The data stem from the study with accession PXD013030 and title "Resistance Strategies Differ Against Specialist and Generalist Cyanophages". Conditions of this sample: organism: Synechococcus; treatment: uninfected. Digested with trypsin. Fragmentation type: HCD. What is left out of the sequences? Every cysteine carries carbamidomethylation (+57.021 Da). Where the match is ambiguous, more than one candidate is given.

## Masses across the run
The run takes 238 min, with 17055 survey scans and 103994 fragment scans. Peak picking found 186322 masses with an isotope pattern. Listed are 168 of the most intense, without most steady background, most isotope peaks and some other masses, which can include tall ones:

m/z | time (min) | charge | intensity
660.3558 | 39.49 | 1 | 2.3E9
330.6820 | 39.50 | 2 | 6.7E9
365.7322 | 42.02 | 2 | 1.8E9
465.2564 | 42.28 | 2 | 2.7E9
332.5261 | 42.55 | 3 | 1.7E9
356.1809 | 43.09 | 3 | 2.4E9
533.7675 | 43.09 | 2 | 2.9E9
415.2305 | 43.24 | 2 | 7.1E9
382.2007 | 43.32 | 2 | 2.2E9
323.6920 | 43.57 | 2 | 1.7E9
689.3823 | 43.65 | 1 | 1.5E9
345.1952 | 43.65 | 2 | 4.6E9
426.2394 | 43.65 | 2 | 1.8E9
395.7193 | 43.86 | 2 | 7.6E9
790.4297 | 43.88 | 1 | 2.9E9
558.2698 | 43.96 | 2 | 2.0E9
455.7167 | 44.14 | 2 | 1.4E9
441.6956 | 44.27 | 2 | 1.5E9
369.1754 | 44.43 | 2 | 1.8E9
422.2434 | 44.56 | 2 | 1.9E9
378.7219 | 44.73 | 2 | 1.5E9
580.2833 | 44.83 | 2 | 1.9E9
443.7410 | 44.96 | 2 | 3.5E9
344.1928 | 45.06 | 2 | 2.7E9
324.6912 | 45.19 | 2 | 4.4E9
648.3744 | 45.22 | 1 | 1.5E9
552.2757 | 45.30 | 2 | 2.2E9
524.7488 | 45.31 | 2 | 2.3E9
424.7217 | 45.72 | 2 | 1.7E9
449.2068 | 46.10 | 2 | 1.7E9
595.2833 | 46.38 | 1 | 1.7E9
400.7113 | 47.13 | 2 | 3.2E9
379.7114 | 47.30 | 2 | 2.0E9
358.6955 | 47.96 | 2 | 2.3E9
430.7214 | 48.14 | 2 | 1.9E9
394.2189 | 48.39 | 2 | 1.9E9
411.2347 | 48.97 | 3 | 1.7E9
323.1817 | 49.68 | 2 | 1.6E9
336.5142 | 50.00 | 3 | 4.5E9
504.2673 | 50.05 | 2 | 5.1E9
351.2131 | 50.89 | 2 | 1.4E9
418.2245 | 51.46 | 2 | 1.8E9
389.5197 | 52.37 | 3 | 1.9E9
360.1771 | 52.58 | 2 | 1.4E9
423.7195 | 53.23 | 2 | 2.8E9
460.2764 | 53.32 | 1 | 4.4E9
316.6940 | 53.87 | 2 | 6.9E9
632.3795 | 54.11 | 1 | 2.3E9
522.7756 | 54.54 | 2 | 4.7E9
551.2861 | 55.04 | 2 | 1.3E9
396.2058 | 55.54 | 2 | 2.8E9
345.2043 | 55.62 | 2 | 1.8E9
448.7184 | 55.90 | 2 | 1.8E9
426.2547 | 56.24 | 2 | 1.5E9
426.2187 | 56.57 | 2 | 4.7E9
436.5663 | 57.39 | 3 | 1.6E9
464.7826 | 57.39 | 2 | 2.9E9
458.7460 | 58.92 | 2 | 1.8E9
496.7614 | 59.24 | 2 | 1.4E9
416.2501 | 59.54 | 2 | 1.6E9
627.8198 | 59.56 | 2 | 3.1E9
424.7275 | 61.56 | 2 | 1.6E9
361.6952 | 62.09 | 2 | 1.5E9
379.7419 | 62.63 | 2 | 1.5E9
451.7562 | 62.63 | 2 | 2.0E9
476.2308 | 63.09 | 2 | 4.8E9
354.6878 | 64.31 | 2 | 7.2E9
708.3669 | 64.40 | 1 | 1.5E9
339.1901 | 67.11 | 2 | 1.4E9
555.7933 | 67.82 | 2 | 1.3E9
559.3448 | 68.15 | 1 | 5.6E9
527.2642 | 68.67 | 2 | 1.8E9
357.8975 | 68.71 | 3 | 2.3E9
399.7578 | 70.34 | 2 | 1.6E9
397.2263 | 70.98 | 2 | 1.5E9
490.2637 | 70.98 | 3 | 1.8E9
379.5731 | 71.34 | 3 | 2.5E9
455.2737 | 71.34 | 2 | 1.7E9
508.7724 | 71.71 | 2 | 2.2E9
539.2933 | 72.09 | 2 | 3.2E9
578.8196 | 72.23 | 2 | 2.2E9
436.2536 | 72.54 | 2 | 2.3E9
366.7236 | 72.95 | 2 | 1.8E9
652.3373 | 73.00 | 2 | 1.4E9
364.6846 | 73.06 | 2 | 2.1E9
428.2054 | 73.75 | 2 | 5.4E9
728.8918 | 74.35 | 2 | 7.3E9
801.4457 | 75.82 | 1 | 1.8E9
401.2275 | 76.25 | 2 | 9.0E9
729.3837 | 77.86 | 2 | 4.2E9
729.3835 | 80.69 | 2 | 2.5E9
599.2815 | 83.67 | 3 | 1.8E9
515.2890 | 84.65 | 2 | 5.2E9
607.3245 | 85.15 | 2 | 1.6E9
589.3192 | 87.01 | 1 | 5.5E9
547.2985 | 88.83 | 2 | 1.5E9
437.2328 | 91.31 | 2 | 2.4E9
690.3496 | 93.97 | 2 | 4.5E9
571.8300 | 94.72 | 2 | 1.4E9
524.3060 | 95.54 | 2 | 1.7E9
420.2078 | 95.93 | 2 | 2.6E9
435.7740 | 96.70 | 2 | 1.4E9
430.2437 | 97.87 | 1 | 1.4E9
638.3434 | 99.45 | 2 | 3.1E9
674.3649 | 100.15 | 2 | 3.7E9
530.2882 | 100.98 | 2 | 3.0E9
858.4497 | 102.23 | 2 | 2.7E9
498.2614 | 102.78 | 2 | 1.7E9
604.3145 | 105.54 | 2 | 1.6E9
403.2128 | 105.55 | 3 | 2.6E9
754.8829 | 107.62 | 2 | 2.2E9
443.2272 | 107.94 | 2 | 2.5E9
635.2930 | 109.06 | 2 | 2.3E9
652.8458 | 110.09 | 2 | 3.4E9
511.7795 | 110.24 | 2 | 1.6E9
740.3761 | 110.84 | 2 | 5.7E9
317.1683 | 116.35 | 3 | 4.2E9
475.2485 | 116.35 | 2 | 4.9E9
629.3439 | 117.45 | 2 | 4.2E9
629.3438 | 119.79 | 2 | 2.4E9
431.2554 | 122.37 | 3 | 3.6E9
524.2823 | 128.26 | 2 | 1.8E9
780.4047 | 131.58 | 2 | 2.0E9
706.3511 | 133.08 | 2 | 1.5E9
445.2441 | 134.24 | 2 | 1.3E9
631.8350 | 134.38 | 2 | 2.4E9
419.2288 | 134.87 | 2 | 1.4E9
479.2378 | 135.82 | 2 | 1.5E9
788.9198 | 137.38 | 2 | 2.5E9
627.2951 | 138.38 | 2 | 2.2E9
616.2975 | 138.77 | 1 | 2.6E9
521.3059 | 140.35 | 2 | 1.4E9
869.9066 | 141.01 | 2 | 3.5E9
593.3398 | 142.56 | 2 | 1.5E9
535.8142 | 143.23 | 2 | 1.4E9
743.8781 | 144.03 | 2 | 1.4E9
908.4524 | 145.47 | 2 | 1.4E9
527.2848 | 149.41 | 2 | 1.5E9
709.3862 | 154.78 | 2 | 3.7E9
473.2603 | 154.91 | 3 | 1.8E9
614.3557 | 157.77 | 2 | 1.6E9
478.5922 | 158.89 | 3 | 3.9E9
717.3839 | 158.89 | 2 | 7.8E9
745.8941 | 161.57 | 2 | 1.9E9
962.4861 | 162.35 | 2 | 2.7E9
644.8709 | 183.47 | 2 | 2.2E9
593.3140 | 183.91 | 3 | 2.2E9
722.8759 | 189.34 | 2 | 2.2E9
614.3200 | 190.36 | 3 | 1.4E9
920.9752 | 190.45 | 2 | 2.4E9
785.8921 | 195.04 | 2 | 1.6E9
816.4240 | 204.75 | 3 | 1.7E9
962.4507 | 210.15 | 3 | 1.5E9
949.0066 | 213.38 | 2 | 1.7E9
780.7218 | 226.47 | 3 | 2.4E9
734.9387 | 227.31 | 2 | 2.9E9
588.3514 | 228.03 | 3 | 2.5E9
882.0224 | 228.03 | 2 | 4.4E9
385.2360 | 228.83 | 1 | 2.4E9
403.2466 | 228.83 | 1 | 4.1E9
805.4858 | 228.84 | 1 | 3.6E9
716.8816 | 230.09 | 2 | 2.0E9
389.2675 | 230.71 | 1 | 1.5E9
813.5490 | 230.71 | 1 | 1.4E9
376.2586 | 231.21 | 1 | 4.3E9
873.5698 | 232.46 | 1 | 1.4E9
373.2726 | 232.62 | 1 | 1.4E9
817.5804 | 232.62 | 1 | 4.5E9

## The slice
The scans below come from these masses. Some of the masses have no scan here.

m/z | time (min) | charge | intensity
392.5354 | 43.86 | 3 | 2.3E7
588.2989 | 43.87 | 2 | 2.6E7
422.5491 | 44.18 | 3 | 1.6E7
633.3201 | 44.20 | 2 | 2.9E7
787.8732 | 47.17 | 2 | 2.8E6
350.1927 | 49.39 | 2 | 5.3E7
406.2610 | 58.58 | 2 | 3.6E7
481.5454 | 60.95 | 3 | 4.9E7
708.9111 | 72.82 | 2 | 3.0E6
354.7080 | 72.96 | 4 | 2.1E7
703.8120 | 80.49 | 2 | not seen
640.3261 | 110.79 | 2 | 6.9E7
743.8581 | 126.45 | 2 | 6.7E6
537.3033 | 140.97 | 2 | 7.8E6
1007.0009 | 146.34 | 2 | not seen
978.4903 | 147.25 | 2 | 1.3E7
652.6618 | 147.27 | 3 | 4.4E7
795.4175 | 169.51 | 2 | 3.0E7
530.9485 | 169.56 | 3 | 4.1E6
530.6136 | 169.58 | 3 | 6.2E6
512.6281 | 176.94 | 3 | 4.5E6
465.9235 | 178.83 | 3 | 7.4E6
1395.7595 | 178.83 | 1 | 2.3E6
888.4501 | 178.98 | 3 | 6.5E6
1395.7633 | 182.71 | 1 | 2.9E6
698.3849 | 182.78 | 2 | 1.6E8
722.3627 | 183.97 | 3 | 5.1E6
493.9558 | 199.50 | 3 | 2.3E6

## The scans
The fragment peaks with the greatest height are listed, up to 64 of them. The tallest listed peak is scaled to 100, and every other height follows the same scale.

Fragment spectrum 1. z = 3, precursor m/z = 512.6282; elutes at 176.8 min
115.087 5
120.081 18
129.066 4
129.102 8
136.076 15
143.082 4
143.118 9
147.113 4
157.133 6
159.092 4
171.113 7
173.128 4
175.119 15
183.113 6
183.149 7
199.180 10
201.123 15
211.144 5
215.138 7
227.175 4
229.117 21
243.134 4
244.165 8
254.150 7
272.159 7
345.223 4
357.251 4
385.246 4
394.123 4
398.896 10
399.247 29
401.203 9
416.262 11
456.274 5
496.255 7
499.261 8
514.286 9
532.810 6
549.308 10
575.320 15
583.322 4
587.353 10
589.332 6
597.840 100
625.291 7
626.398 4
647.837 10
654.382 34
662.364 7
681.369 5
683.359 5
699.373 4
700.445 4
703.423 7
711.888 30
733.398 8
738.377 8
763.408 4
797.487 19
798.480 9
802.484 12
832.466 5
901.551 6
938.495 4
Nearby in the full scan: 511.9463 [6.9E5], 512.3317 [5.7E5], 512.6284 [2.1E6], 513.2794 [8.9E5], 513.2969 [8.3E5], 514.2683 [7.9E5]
Peak labels: 143.118 -> int AV-28, 159.092 -> immonium W, 171.113 -> int AV, 175.119 -> y1, 183.149 -> int LP-28, 201.123 -> a2, 211.144 -> int LP, 229.117 -> b2, 345.223 -> y3, 398.896 -> y10^3, 416.262 -> y4, 456.274 -> y8^2, 549.308 -> y9^2, 589.332 -> y10-17^2, 597.840 -> y10^2, 626.398 -> y6, 654.382 -> y11^2, 711.888 -> y12^2
First choice: LDLPWREPLAVAR [almost certain]

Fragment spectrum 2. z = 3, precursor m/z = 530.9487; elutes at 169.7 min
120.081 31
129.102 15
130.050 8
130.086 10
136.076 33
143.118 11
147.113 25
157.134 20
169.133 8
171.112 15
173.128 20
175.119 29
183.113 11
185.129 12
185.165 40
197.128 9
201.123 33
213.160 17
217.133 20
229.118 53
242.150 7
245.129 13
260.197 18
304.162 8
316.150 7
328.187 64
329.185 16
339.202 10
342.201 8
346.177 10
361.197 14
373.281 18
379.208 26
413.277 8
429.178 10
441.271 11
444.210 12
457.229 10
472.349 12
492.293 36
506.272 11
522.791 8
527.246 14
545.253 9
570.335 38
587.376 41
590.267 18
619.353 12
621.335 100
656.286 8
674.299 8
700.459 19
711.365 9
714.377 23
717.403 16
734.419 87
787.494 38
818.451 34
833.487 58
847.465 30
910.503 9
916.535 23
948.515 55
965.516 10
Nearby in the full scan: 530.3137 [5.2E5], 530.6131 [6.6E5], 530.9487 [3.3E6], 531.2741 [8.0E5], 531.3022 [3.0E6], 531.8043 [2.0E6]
Peak labels: 129.102 -> y1-18, 130.086 -> y1-17, 143.118 -> a2, 147.113 -> y1, 171.112 -> b2, 242.150 -> b3, 260.197 -> y2, 316.150 -> int SLD, 328.187 -> int LDV, 329.185 -> b4, 373.281 -> y3, 441.271 -> int LDVL, 444.210 -> b5, 472.349 -> y4, 527.246 -> b6-18, 545.253 -> b6, 587.376 -> y5, 656.286 -> b7-18, 674.299 -> b7, 700.459 -> y6, 787.494 -> y7, 916.535 -> y8
First choice: LGASDTEESLDVLIK picked at isotope +1 [almost certain]

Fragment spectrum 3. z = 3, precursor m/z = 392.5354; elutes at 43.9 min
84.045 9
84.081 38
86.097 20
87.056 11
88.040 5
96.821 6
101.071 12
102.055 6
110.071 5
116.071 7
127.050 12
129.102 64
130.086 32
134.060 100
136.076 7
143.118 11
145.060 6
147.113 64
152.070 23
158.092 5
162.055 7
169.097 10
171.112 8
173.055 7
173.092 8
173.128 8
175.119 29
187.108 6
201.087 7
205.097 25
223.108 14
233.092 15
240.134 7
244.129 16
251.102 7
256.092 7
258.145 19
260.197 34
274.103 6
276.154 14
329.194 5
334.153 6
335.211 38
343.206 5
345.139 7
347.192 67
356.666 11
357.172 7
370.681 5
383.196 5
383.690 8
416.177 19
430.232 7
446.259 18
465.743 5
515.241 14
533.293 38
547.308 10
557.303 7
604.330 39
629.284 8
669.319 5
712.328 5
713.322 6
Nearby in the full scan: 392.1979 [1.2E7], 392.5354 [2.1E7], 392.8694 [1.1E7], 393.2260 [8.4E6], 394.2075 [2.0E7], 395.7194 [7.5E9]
Peak labels: 84.045 -> immonium E-18, 84.081 -> immonium K-17, 87.056 -> immonium N, 88.040 -> immonium D, 102.055 -> immonium E, 129.102 -> y1-18, 130.086 -> y1-17, 145.060 -> a2, 147.113 -> y1, 173.055 -> b2, 258.145 -> y2-18, 276.154 -> y2, 347.192 -> y3, 356.666 -> b7-18^2, 416.177 -> b4, 446.259 -> y4, 515.241 -> b5, 547.308 -> y5, 629.284 -> b6, 712.328 -> b7-18
First choice: GDKDVNTVAEK [almost certain]

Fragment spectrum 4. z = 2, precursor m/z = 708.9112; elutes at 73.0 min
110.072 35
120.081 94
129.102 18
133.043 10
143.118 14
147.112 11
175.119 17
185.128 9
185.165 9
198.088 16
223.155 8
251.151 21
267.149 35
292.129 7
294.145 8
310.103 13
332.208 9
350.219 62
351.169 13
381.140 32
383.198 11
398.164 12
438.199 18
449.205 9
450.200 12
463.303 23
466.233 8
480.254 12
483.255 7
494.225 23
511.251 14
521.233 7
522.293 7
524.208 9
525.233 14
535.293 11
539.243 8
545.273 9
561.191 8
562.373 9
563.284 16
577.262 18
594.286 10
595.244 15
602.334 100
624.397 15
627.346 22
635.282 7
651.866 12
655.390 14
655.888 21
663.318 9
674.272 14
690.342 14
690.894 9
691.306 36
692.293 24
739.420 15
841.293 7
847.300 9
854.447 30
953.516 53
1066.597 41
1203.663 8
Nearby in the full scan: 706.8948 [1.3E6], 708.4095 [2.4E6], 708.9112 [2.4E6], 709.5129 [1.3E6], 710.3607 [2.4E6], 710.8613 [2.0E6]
Peak labels: 110.072 -> immonium H, 175.119 -> y1, 185.165 -> a2, 332.208 -> b3-18, 350.219 -> b3, 463.303 -> b4, 562.373 -> b5, 602.334 -> y10^2, 624.397 -> y5, 651.866 -> y11^2, 739.420 -> y6, 854.447 -> y7, 953.516 -> y8, 1066.597 -> y9, 1203.663 -> y10
First choice: LVHLVDDKIHAR picked at isotope +1 [almost certain]

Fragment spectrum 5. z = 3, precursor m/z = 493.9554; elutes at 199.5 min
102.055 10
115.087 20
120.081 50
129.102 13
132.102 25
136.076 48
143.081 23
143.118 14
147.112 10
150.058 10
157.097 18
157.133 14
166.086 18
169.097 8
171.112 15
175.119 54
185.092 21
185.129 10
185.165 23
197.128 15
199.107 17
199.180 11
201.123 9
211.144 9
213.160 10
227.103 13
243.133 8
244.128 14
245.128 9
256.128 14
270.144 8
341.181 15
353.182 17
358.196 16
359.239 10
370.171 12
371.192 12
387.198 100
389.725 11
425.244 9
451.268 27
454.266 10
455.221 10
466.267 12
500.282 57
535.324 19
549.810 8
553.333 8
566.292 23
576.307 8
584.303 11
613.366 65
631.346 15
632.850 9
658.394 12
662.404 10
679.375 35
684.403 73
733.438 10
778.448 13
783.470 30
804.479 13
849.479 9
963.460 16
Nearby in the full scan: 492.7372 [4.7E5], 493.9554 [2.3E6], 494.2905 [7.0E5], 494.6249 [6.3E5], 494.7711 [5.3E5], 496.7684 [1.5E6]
Peak labels: 115.087 -> a2, 143.081 -> b2, 143.118 -> int VA-28, 157.133 -> int AI-28, 171.112 -> int VA, 175.119 -> y1, 185.129 -> int AI, 185.165 -> int IV-28, 199.107 -> int TP, 211.144 -> int LP, 213.160 -> int IV, 244.128 -> b3, 270.144 -> int ATP, 341.181 -> b4, 370.171 -> y3-17, 371.192 -> int ATPT, 387.198 -> y3, 454.266 -> int PTAAI, 500.282 -> y4, 553.333 -> int PTAAIV, 566.292 -> b7-18, 584.303 -> b7, 613.366 -> y5, 679.375 -> b8-18, 684.403 -> y6, 778.448 -> b9-18, 783.470 -> y7, 849.479 -> b10-18
First choice: AATPTAAIVALLPDR [almost certain]

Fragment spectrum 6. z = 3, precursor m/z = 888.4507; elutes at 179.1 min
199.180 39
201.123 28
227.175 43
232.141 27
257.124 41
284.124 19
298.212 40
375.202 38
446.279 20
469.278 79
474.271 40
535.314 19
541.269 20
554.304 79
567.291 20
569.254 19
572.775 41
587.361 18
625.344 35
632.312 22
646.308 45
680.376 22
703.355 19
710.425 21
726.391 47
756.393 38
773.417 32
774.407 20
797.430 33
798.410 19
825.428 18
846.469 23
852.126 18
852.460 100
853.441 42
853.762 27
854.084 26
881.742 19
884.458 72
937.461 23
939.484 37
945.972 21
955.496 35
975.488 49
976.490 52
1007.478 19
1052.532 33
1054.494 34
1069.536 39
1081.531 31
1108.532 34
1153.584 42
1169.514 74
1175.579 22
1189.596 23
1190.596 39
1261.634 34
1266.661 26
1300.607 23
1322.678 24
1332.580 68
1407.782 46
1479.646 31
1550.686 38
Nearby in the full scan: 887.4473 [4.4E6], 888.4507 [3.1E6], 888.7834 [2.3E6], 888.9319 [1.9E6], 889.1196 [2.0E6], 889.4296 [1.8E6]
Peak labels: none
First choice: no peptide assigned

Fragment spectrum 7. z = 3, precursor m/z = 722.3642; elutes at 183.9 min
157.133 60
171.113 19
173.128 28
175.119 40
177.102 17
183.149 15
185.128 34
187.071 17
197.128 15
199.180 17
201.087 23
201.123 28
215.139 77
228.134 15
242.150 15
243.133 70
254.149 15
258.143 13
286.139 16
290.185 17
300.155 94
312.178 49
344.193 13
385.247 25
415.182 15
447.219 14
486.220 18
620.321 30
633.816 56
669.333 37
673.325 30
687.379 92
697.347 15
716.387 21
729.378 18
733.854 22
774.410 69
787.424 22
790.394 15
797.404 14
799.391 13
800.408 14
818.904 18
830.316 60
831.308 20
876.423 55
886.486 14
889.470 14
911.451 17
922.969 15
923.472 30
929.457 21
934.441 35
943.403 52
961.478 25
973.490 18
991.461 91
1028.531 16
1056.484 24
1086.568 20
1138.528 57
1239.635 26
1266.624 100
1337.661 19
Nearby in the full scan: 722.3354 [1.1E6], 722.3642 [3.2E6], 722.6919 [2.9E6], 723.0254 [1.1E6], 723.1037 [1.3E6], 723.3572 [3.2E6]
Peak labels: 171.113 -> int GL, 175.119 -> y1, 187.071 -> int EG, 201.087 -> int EA, 215.139 -> a2, 243.133 -> b2, 286.139 -> int GLN[Deamidated], 300.155 -> b3, 312.178 -> y2, 415.182 -> int EGLN[Deamidated], 633.816 -> y10^2, 669.333 -> y11^2, 733.854 -> y12^2, 790.394 -> y13^2, 818.904 -> y14^2, 830.316 -> y6, 876.423 -> y15^2, 943.403 -> y7, 961.478 -> y17^2, 1056.484 -> y8, 1266.624 -> y10, 1337.661 -> y11
First choice: LEGLN[Deamidated]GLEAPLLICNEDHR picked at isotope +1 [highly likely]

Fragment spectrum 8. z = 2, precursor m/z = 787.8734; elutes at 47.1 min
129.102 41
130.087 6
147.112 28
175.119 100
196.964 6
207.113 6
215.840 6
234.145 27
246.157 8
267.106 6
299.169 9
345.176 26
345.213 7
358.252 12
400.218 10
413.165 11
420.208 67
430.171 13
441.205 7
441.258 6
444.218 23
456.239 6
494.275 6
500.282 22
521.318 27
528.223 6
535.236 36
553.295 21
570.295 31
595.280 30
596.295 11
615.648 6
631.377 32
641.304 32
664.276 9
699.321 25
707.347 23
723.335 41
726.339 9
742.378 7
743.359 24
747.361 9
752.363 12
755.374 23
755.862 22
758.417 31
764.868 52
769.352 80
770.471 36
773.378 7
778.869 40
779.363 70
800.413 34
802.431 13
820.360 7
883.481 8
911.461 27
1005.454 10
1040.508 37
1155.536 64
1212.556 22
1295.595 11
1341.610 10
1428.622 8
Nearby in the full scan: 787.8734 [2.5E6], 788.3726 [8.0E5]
Peak labels: 129.102 -> y1-18, 130.087 -> y1-17, 147.112 -> y1, 234.145 -> y2, 345.176 -> y3-18, 420.208 -> y4, 441.258 -> b4, 456.239 -> b9^2, 535.236 -> y5, 570.295 -> b5, 664.276 -> y6, 755.374 -> b7, 778.869 -> p-18^2, 779.363 -> p-17^2, 820.360 -> y8, 911.461 -> b9, 1005.454 -> y10, 1040.508 -> b10, 1155.536 -> b11, 1212.556 -> b12, 1341.610 -> b13, 1428.622 -> b14
First choice: RGQVEGQGVEDGT[Formyl]SK [highly likely]; alternatively RGQVEGQGVEDGTS[Formyl]K [less likely]
The site of the modification is ambiguous.

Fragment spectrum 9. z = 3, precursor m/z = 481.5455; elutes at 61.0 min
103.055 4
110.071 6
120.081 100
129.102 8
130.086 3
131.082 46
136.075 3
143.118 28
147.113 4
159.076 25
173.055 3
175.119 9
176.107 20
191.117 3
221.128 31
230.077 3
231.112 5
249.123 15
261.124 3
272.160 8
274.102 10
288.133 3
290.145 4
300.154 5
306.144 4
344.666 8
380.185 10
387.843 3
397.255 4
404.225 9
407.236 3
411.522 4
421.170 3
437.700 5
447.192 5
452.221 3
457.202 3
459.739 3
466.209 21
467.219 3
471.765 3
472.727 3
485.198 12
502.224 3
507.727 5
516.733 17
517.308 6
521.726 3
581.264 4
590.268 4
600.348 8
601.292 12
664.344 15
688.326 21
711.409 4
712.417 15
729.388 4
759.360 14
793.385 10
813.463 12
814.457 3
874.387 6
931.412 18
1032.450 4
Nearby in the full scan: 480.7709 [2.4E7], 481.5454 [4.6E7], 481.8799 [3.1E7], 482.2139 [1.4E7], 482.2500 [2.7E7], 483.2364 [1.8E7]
Peak labels: none
First choice: no peptide assigned

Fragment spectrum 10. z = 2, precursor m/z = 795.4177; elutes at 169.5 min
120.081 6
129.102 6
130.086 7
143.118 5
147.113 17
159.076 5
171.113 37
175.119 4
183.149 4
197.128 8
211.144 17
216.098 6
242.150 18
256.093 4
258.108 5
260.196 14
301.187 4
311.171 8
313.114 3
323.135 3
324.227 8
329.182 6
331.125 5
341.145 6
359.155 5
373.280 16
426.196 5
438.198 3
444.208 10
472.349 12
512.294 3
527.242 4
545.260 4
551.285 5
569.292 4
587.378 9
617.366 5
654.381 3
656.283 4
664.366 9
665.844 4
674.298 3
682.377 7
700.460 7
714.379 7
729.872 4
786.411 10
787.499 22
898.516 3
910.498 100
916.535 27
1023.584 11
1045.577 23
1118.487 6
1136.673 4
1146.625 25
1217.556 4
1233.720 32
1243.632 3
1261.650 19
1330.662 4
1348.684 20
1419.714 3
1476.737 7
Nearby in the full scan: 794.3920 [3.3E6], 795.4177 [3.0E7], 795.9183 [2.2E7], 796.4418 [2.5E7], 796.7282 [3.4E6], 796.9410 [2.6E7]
Peak labels: 129.102 -> y1-18, 130.086 -> y1-17, 143.118 -> a2, 147.113 -> y1, 159.076 -> int AS, 171.113 -> b2, 216.098 -> int GAS, 242.150 -> b3, 260.196 -> y2, 301.187 -> a4, 311.171 -> b4-18, 329.182 -> b4, 331.125 -> int GASD, 373.280 -> y3, 426.196 -> b5-18, 444.208 -> b5, 472.349 -> y4, 527.242 -> b6-18, 545.260 -> b6, 587.378 -> y5, 656.283 -> b7-18, 665.844 -> y12-18^2, 674.298 -> b7, 700.460 -> y6, 729.872 -> y14-18^2, 786.411 -> p-18^2, 787.499 -> y7, 898.516 -> y8-18, 916.535 -> y8, 1045.577 -> y9, 1118.487 -> b11, 1146.625 -> y10, 1217.556 -> b12, 1243.632 -> y11-18, 1261.650 -> y11, 1348.684 -> y12, 1419.714 -> y13, 1476.737 -> y14
First choice: LGASDTEESLDVLIK [almost certain]

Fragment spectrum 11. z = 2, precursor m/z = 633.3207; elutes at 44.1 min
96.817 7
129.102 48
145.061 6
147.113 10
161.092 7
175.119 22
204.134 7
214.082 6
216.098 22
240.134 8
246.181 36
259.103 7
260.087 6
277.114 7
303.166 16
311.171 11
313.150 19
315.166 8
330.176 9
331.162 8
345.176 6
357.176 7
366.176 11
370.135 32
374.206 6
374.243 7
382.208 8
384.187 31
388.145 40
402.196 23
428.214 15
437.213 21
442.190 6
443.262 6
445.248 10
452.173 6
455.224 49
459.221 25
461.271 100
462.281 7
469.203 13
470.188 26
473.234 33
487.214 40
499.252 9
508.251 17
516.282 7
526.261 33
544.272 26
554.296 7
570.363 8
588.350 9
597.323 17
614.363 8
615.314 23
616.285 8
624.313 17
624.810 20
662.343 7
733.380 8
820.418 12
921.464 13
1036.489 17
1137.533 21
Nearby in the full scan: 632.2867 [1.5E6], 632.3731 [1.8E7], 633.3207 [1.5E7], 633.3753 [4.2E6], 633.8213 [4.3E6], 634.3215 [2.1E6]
Peak labels: 175.119 -> y1, 345.176 -> b3, 402.196 -> y8-17^2, 428.214 -> b4-18, 544.272 -> y5-17, 624.313 -> p-18^2, 624.810 -> p-17^2, 662.343 -> y6, 733.380 -> y7, 820.418 -> y8, 921.464 -> y9, 1036.489 -> y10, 1137.533 -> y11
First choice: KTDTSATVEASR [almost certain]

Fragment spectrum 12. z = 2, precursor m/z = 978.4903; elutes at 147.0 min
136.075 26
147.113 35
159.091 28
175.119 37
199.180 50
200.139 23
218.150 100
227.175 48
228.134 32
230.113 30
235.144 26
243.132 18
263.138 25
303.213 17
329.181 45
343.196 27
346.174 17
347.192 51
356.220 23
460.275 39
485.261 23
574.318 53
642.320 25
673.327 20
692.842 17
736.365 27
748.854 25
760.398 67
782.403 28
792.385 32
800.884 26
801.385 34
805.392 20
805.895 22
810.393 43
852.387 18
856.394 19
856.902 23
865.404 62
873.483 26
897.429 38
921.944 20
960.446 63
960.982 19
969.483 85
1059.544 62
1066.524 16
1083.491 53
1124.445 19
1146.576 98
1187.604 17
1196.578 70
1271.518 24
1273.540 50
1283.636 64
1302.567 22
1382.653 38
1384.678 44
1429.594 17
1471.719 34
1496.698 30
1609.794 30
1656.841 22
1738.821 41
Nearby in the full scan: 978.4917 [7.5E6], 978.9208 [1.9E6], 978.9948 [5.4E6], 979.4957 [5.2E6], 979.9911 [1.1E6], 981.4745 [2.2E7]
Peak labels: 147.113 -> y1, 159.091 -> immonium W, 199.180 -> a2, 200.139 -> y2-18, 218.150 -> y2, 227.175 -> b2, 228.134 -> int NL, 243.132 -> int LE, 329.181 -> y3-18, 347.192 -> y3, 356.220 -> b3, 460.275 -> y4, 485.261 -> b4, 574.318 -> y5, 642.320 -> y11^2, 692.842 -> y12^2, 736.365 -> y13^2, 748.854 -> b13^2, 760.398 -> y6, 782.403 -> a7, 792.385 -> b7-18, 800.884 -> y14^2, 801.385 -> y14^2+i, 805.392 -> b14^2, 805.895 -> b14^2+i, 810.393 -> b7, 856.394 -> y15-18^2, 856.902 -> y15-18^2+i, 865.404 -> y15^2, 873.483 -> y7, 897.429 -> b8, 921.944 -> y16^2, 969.483 -> p-18^2, 1059.544 -> y9, 1083.491 -> b10, 1146.576 -> y10, 1196.578 -> b11, 1283.636 -> y11, 1382.653 -> b12, 1384.678 -> y12, 1471.719 -> y13, 1496.698 -> b13, 1609.794 -> b14, 1738.821 -> b15
First choice: LLEESTHSGEIWNLEAK [almost certain]

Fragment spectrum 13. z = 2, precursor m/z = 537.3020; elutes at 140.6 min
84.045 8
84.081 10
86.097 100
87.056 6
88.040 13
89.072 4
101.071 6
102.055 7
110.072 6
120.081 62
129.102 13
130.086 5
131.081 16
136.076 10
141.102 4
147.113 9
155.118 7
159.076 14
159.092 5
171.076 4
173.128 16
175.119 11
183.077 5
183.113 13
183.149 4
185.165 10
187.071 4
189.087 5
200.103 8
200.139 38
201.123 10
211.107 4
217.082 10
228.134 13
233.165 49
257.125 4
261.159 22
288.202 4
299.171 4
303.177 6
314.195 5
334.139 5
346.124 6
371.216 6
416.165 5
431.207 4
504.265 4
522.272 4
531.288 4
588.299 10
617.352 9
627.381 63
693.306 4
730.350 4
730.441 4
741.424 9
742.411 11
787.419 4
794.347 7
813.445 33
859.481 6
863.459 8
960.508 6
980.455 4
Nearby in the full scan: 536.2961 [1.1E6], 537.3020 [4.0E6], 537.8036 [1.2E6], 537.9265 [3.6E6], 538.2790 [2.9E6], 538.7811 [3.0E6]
Peak labels: 84.045 -> immonium E-18, 86.097 -> immonium L/I, 88.040 -> immonium D, 102.055 -> immonium E, 120.081 -> immonium F, 159.076 -> int AD-28, 175.119 -> y1, 187.071 -> int AD, 233.165 -> a2, 261.159 -> b2, 288.202 -> y2, 314.195 -> y5^2, 334.139 -> int FAD, 627.381 -> y5, 742.411 -> y6, 813.445 -> y7, 960.508 -> y8
First choice: LFADPEIIR [almost certain]

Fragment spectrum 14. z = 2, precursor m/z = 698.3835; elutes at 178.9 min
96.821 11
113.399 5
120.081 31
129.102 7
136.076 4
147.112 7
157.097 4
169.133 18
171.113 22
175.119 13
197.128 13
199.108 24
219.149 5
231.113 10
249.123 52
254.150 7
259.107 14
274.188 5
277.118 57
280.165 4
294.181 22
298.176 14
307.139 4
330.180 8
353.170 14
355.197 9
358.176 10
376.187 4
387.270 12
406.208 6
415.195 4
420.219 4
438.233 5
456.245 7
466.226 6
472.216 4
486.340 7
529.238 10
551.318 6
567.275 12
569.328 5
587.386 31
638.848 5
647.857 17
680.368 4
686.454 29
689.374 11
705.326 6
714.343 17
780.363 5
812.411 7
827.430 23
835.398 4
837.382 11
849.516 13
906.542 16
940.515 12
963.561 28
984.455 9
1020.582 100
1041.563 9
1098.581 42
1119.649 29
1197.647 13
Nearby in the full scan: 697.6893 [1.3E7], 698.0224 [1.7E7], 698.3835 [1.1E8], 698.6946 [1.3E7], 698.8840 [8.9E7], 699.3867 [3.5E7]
Peak labels: 120.081 -> immonium F, 129.102 -> y1-18, 147.112 -> y1, 171.113 -> a2, 199.108 -> b2, 254.150 -> int PVG, 280.165 -> b3-18, 294.181 -> y2, 298.176 -> b3, 355.197 -> b4, 438.233 -> b5-18, 456.245 -> b5, 466.226 -> y4, 551.318 -> b6-18, 567.275 -> y5, 569.328 -> b6, 638.848 -> y12-18^2, 647.857 -> y12^2, 689.374 -> p-18^2, 714.343 -> y6, 827.430 -> y7, 940.515 -> y8, 1041.563 -> y9, 1098.581 -> y10, 1197.647 -> y11
First choice: TPVGTIIFTGDFK [highly likely]
Looks chimeric with: EFVGGGYVTVLVR, 2+, precursor 698.39. Ions: 175.119 -> y1, 274.188 -> y2, 277.118 -> b2, 376.187 -> b3, 387.270 -> y3, 486.340 -> y4, 587.386 -> y5, 686.454 -> y6, 849.516 -> y7, 906.542 -> y8, 963.561 -> y9, 1020.582 -> y10, 1119.649 -> y11

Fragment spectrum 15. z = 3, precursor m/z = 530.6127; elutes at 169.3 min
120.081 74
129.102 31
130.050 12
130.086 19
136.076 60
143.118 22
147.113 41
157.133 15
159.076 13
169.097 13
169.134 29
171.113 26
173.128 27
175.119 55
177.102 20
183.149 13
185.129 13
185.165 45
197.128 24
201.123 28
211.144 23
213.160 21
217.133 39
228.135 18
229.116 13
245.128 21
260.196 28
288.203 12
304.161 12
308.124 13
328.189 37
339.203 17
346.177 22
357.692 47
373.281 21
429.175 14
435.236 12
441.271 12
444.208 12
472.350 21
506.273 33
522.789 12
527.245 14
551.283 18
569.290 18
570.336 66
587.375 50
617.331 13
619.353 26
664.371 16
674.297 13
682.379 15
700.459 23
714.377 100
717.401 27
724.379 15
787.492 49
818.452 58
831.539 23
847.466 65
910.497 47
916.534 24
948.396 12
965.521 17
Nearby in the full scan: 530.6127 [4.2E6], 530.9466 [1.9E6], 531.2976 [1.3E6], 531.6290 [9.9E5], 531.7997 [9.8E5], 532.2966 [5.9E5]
Same neutral mass as scan 10, in a different charge state and at about the same time. Recurring here: scan 10's y1, y2, y3, y4, y5, y6, y7 and y8.
Peak labels: 129.102 -> y1-18, 130.086 -> y1-17, 143.118 -> a2, 147.113 -> y1, 171.113 -> b2, 260.196 -> y2, 373.281 -> y3, 441.271 -> int LDVL, 444.208 -> b5, 472.350 -> y4, 527.245 -> b6-18, 587.375 -> y5, 674.297 -> b7, 700.459 -> y6, 787.492 -> y7, 916.534 -> y8
First choice: LGASDTEESLDVLIK [almost certain]
Looks chimeric with: EGATPLIPVPAIEER, 3+, precursor 531.29. Ions: 175.119 -> y1, 304.161 -> y2, 569.290 -> b6, 682.379 -> b7, 714.377 -> y6, 910.497 -> y8

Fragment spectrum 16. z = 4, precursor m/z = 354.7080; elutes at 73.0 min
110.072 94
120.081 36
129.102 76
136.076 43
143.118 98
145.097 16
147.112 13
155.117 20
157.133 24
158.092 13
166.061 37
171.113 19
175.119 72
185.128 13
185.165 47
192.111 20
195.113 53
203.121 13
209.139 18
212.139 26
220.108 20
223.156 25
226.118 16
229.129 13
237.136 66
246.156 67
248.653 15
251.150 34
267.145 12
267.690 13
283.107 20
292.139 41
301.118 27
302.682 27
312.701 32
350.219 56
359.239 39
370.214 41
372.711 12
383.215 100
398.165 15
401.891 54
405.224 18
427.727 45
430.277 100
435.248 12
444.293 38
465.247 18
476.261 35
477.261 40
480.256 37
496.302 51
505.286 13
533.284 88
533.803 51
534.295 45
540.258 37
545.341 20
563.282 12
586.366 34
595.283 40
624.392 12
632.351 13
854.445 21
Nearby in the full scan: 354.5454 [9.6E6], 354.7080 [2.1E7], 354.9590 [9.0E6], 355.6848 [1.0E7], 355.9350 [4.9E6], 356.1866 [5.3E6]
Peak labels: 110.072 -> immonium H, 158.092 -> y1-17, 175.119 -> y1, 185.165 -> a2, 192.111 -> y3^2, 229.129 -> y2-17, 246.156 -> y2, 248.653 -> y4^2, 312.701 -> y5^2, 350.219 -> b3, 370.214 -> y6^2, 383.215 -> y3, 401.891 -> y10^3, 427.727 -> y7^2, 465.247 -> int HLVD, 477.261 -> y8^2, 496.302 -> y4, 533.803 -> y9^2, 624.392 -> y5, 854.445 -> y7
First choice: LVHLVDDKIHAR [almost certain]

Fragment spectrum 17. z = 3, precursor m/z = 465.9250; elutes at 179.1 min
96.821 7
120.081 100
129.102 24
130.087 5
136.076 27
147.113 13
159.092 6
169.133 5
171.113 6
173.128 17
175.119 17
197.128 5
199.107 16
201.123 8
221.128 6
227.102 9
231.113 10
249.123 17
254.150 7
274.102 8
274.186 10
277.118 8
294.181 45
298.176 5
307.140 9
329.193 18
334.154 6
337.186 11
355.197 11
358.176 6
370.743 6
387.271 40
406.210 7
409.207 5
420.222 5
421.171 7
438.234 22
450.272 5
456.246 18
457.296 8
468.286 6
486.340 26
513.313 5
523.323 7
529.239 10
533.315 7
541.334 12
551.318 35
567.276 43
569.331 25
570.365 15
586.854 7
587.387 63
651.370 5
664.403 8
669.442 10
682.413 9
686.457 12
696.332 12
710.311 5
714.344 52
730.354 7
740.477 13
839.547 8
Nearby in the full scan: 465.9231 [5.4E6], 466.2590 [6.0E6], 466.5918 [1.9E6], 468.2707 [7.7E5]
Same neutral mass as scan 14, in a different charge state and at about the same time. Shared peaks include scan 14's b3, b4, b5, b6, y1, y2, y5 and y6.
Peak labels: 120.081 -> immonium F, 129.102 -> y1-18, 130.087 -> y1-17, 147.113 -> y1, 169.133 -> int PV-28, 171.113 -> a2, 197.128 -> int PV, 199.107 -> b2, 221.128 -> int FT-28, 231.113 -> int FT-18, 249.123 -> int FT, 254.150 -> int PVG, 274.102 -> int TGD, 294.181 -> y2, 298.176 -> b3, 337.186 -> b4-18, 355.197 -> b4, 409.207 -> y3, 421.171 -> int FTGD, 438.234 -> b5-18, 456.246 -> b5, 541.334 -> a6, 551.318 -> b6-18, 567.276 -> y5, 569.331 -> b6, 664.403 -> b7-18, 682.413 -> b7, 696.332 -> y6-18, 714.344 -> y6
First choice: TPVGTIIFTGDFK [highly likely]

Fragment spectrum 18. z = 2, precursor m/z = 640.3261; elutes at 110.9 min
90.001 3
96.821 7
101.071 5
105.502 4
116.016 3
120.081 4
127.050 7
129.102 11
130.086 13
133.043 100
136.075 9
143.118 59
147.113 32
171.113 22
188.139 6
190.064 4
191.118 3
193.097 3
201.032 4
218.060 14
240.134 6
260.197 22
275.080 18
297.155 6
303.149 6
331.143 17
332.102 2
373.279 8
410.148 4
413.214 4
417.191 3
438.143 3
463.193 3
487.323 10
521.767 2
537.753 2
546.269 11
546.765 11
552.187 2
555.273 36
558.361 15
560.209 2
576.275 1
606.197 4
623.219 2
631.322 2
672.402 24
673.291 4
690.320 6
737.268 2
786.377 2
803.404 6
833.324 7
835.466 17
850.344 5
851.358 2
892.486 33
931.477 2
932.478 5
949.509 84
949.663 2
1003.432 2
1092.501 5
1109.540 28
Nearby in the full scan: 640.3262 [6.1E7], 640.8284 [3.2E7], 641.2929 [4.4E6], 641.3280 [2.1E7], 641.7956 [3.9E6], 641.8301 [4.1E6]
Peak labels: 129.102 -> y1-18, 130.086 -> y1-17, 133.043 -> immonium C(cam), 136.075 -> immonium Y, 143.118 -> a2, 147.113 -> y1, 171.113 -> b2, 190.064 -> int CG-28, 218.060 -> int CG, 260.197 -> y2, 275.080 -> int CGG, 303.149 -> a3, 331.143 -> b3, 373.279 -> y3, 413.214 -> int NANI, 438.143 -> int CGGY, 463.193 -> int YNAN, 487.323 -> y4, 546.765 -> y10-17^2, 555.273 -> y10^2, 558.361 -> y5, 631.322 -> p-18^2, 672.402 -> y6, 835.466 -> y7, 892.486 -> y8, 932.478 -> y9-17, 949.509 -> y9, 1003.432 -> b10-17, 1109.540 -> y10
First choice: GLCGGYNANIIK [almost certain]

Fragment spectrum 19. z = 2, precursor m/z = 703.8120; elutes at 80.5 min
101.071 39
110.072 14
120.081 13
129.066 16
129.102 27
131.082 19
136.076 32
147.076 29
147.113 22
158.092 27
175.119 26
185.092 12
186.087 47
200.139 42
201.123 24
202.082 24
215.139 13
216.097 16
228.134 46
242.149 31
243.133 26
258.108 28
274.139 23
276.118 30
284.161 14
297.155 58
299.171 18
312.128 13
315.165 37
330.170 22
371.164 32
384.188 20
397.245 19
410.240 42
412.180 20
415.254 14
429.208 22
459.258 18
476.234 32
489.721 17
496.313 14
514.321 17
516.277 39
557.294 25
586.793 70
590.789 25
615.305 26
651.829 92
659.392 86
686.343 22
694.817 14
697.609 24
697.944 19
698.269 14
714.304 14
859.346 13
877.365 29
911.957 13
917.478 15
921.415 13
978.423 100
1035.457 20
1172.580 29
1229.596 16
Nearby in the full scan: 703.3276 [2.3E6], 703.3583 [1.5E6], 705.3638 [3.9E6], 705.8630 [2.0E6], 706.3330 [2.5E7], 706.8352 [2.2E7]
Peak labels: 101.071 -> a2, 110.072 -> immonium H, 129.066 -> b2, 136.076 -> immonium Y, 216.097 -> b3, 297.155 -> int NVT-18, 312.128 -> b4-18, 315.165 -> int NVT, 371.164 -> y3, 412.180 -> b5-17, 429.208 -> b5, 694.817 -> p-18^2, 714.304 -> y6, 859.346 -> y7-18, 877.365 -> y7, 978.423 -> y8
First choice: GASNVTYDDIHNT [almost certain]

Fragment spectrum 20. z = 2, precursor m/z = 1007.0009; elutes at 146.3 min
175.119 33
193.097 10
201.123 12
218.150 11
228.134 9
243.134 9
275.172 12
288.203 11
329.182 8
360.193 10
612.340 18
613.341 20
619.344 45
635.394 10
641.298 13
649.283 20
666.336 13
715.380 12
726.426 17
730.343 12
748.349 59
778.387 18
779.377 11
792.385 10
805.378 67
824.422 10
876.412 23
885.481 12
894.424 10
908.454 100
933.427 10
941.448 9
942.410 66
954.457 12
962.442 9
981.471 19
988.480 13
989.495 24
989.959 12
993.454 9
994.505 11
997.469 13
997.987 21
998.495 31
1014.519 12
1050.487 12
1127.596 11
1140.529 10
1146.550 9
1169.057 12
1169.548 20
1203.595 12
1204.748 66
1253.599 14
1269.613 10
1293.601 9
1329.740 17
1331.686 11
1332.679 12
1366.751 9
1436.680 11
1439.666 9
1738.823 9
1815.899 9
Peak labels: none
First choice: no peptide assigned

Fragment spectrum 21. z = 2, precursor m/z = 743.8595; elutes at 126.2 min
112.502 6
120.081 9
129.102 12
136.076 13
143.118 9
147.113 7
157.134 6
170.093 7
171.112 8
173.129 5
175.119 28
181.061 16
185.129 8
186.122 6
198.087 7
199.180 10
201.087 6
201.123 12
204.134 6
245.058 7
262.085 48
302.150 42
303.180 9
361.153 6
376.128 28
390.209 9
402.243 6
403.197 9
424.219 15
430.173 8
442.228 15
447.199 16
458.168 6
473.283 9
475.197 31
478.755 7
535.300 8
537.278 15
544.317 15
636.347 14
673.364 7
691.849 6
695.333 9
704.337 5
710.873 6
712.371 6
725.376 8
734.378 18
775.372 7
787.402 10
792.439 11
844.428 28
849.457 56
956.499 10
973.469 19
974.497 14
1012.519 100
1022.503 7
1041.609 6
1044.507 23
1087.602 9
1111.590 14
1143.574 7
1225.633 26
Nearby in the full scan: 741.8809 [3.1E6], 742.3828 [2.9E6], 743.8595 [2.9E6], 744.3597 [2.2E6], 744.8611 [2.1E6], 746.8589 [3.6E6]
Peak labels: 120.081 -> immonium F, 136.076 -> immonium Y, 175.119 -> y1, 198.087 -> b2-64, 245.058 -> b2-17, 262.085 -> b2, 303.180 -> y2, 361.153 -> int M[Oxidation]NV, 376.128 -> b3, 390.209 -> y3, 447.199 -> a4, 458.168 -> b4-17, 475.197 -> b4, 537.278 -> y4, 636.347 -> y5, 792.439 -> y7, 849.457 -> y8, 1012.519 -> y9, 1111.590 -> y10, 1225.633 -> y11
First choice: NM[Oxidation]NVYGGVVFSQR [almost certain]
Looks chimeric with: VTINKDTTTIVAEGNEAAVGAR, 3+, precursor 744.06. Ions: 201.123 -> b2, 402.243 -> y4, 473.283 -> y5, 544.317 -> y6, 673.364 -> y7, 787.402 -> y8, 844.428 -> y9, 973.469 -> y10, 1044.507 -> y11, 1087.602 -> b10, 1143.574 -> y12

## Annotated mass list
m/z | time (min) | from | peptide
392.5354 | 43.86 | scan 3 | GDKDVNTVAEK
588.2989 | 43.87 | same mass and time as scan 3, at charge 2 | GDKDVNTVAEK
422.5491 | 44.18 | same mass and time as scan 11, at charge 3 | KTDTSATVEASR
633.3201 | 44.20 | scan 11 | KTDTSATVEASR
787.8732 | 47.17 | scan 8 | RGQVEGQGVEDGT[Formyl]SK (site uncertain)
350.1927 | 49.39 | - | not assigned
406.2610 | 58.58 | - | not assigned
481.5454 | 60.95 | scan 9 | not assigned
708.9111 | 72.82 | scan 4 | LVHLVDDKIHAR picked at isotope +1
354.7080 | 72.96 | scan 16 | LVHLVDDKIHAR
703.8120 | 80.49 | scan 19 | GASNVTYDDIHNT
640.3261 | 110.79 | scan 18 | GLCGGYNANIIK
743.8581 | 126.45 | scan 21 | NM[Oxidation]NVYGGVVFSQR
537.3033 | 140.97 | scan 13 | LFADPEIIR
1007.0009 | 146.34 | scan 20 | not assigned
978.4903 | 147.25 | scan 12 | LLEESTHSGEIWNLEAK
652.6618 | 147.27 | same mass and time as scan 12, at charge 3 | LLEESTHSGEIWNLEAK
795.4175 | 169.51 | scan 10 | LGASDTEESLDVLIK
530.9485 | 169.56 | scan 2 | LGASDTEESLDVLIK picked at isotope +1
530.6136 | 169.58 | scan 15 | LGASDTEESLDVLIK
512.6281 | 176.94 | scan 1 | LDLPWREPLAVAR
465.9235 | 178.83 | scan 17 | TPVGTIIFTGDFK
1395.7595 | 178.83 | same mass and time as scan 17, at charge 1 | TPVGTIIFTGDFK
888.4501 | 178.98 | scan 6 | not assigned
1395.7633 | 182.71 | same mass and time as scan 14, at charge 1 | TPVGTIIFTGDFK
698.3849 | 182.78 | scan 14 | TPVGTIIFTGDFK
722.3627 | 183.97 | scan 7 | LEGLN[Deamidated]GLEAPLLICNEDHR picked at isotope +1
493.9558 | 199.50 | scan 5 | AATPTAAIVALLPDR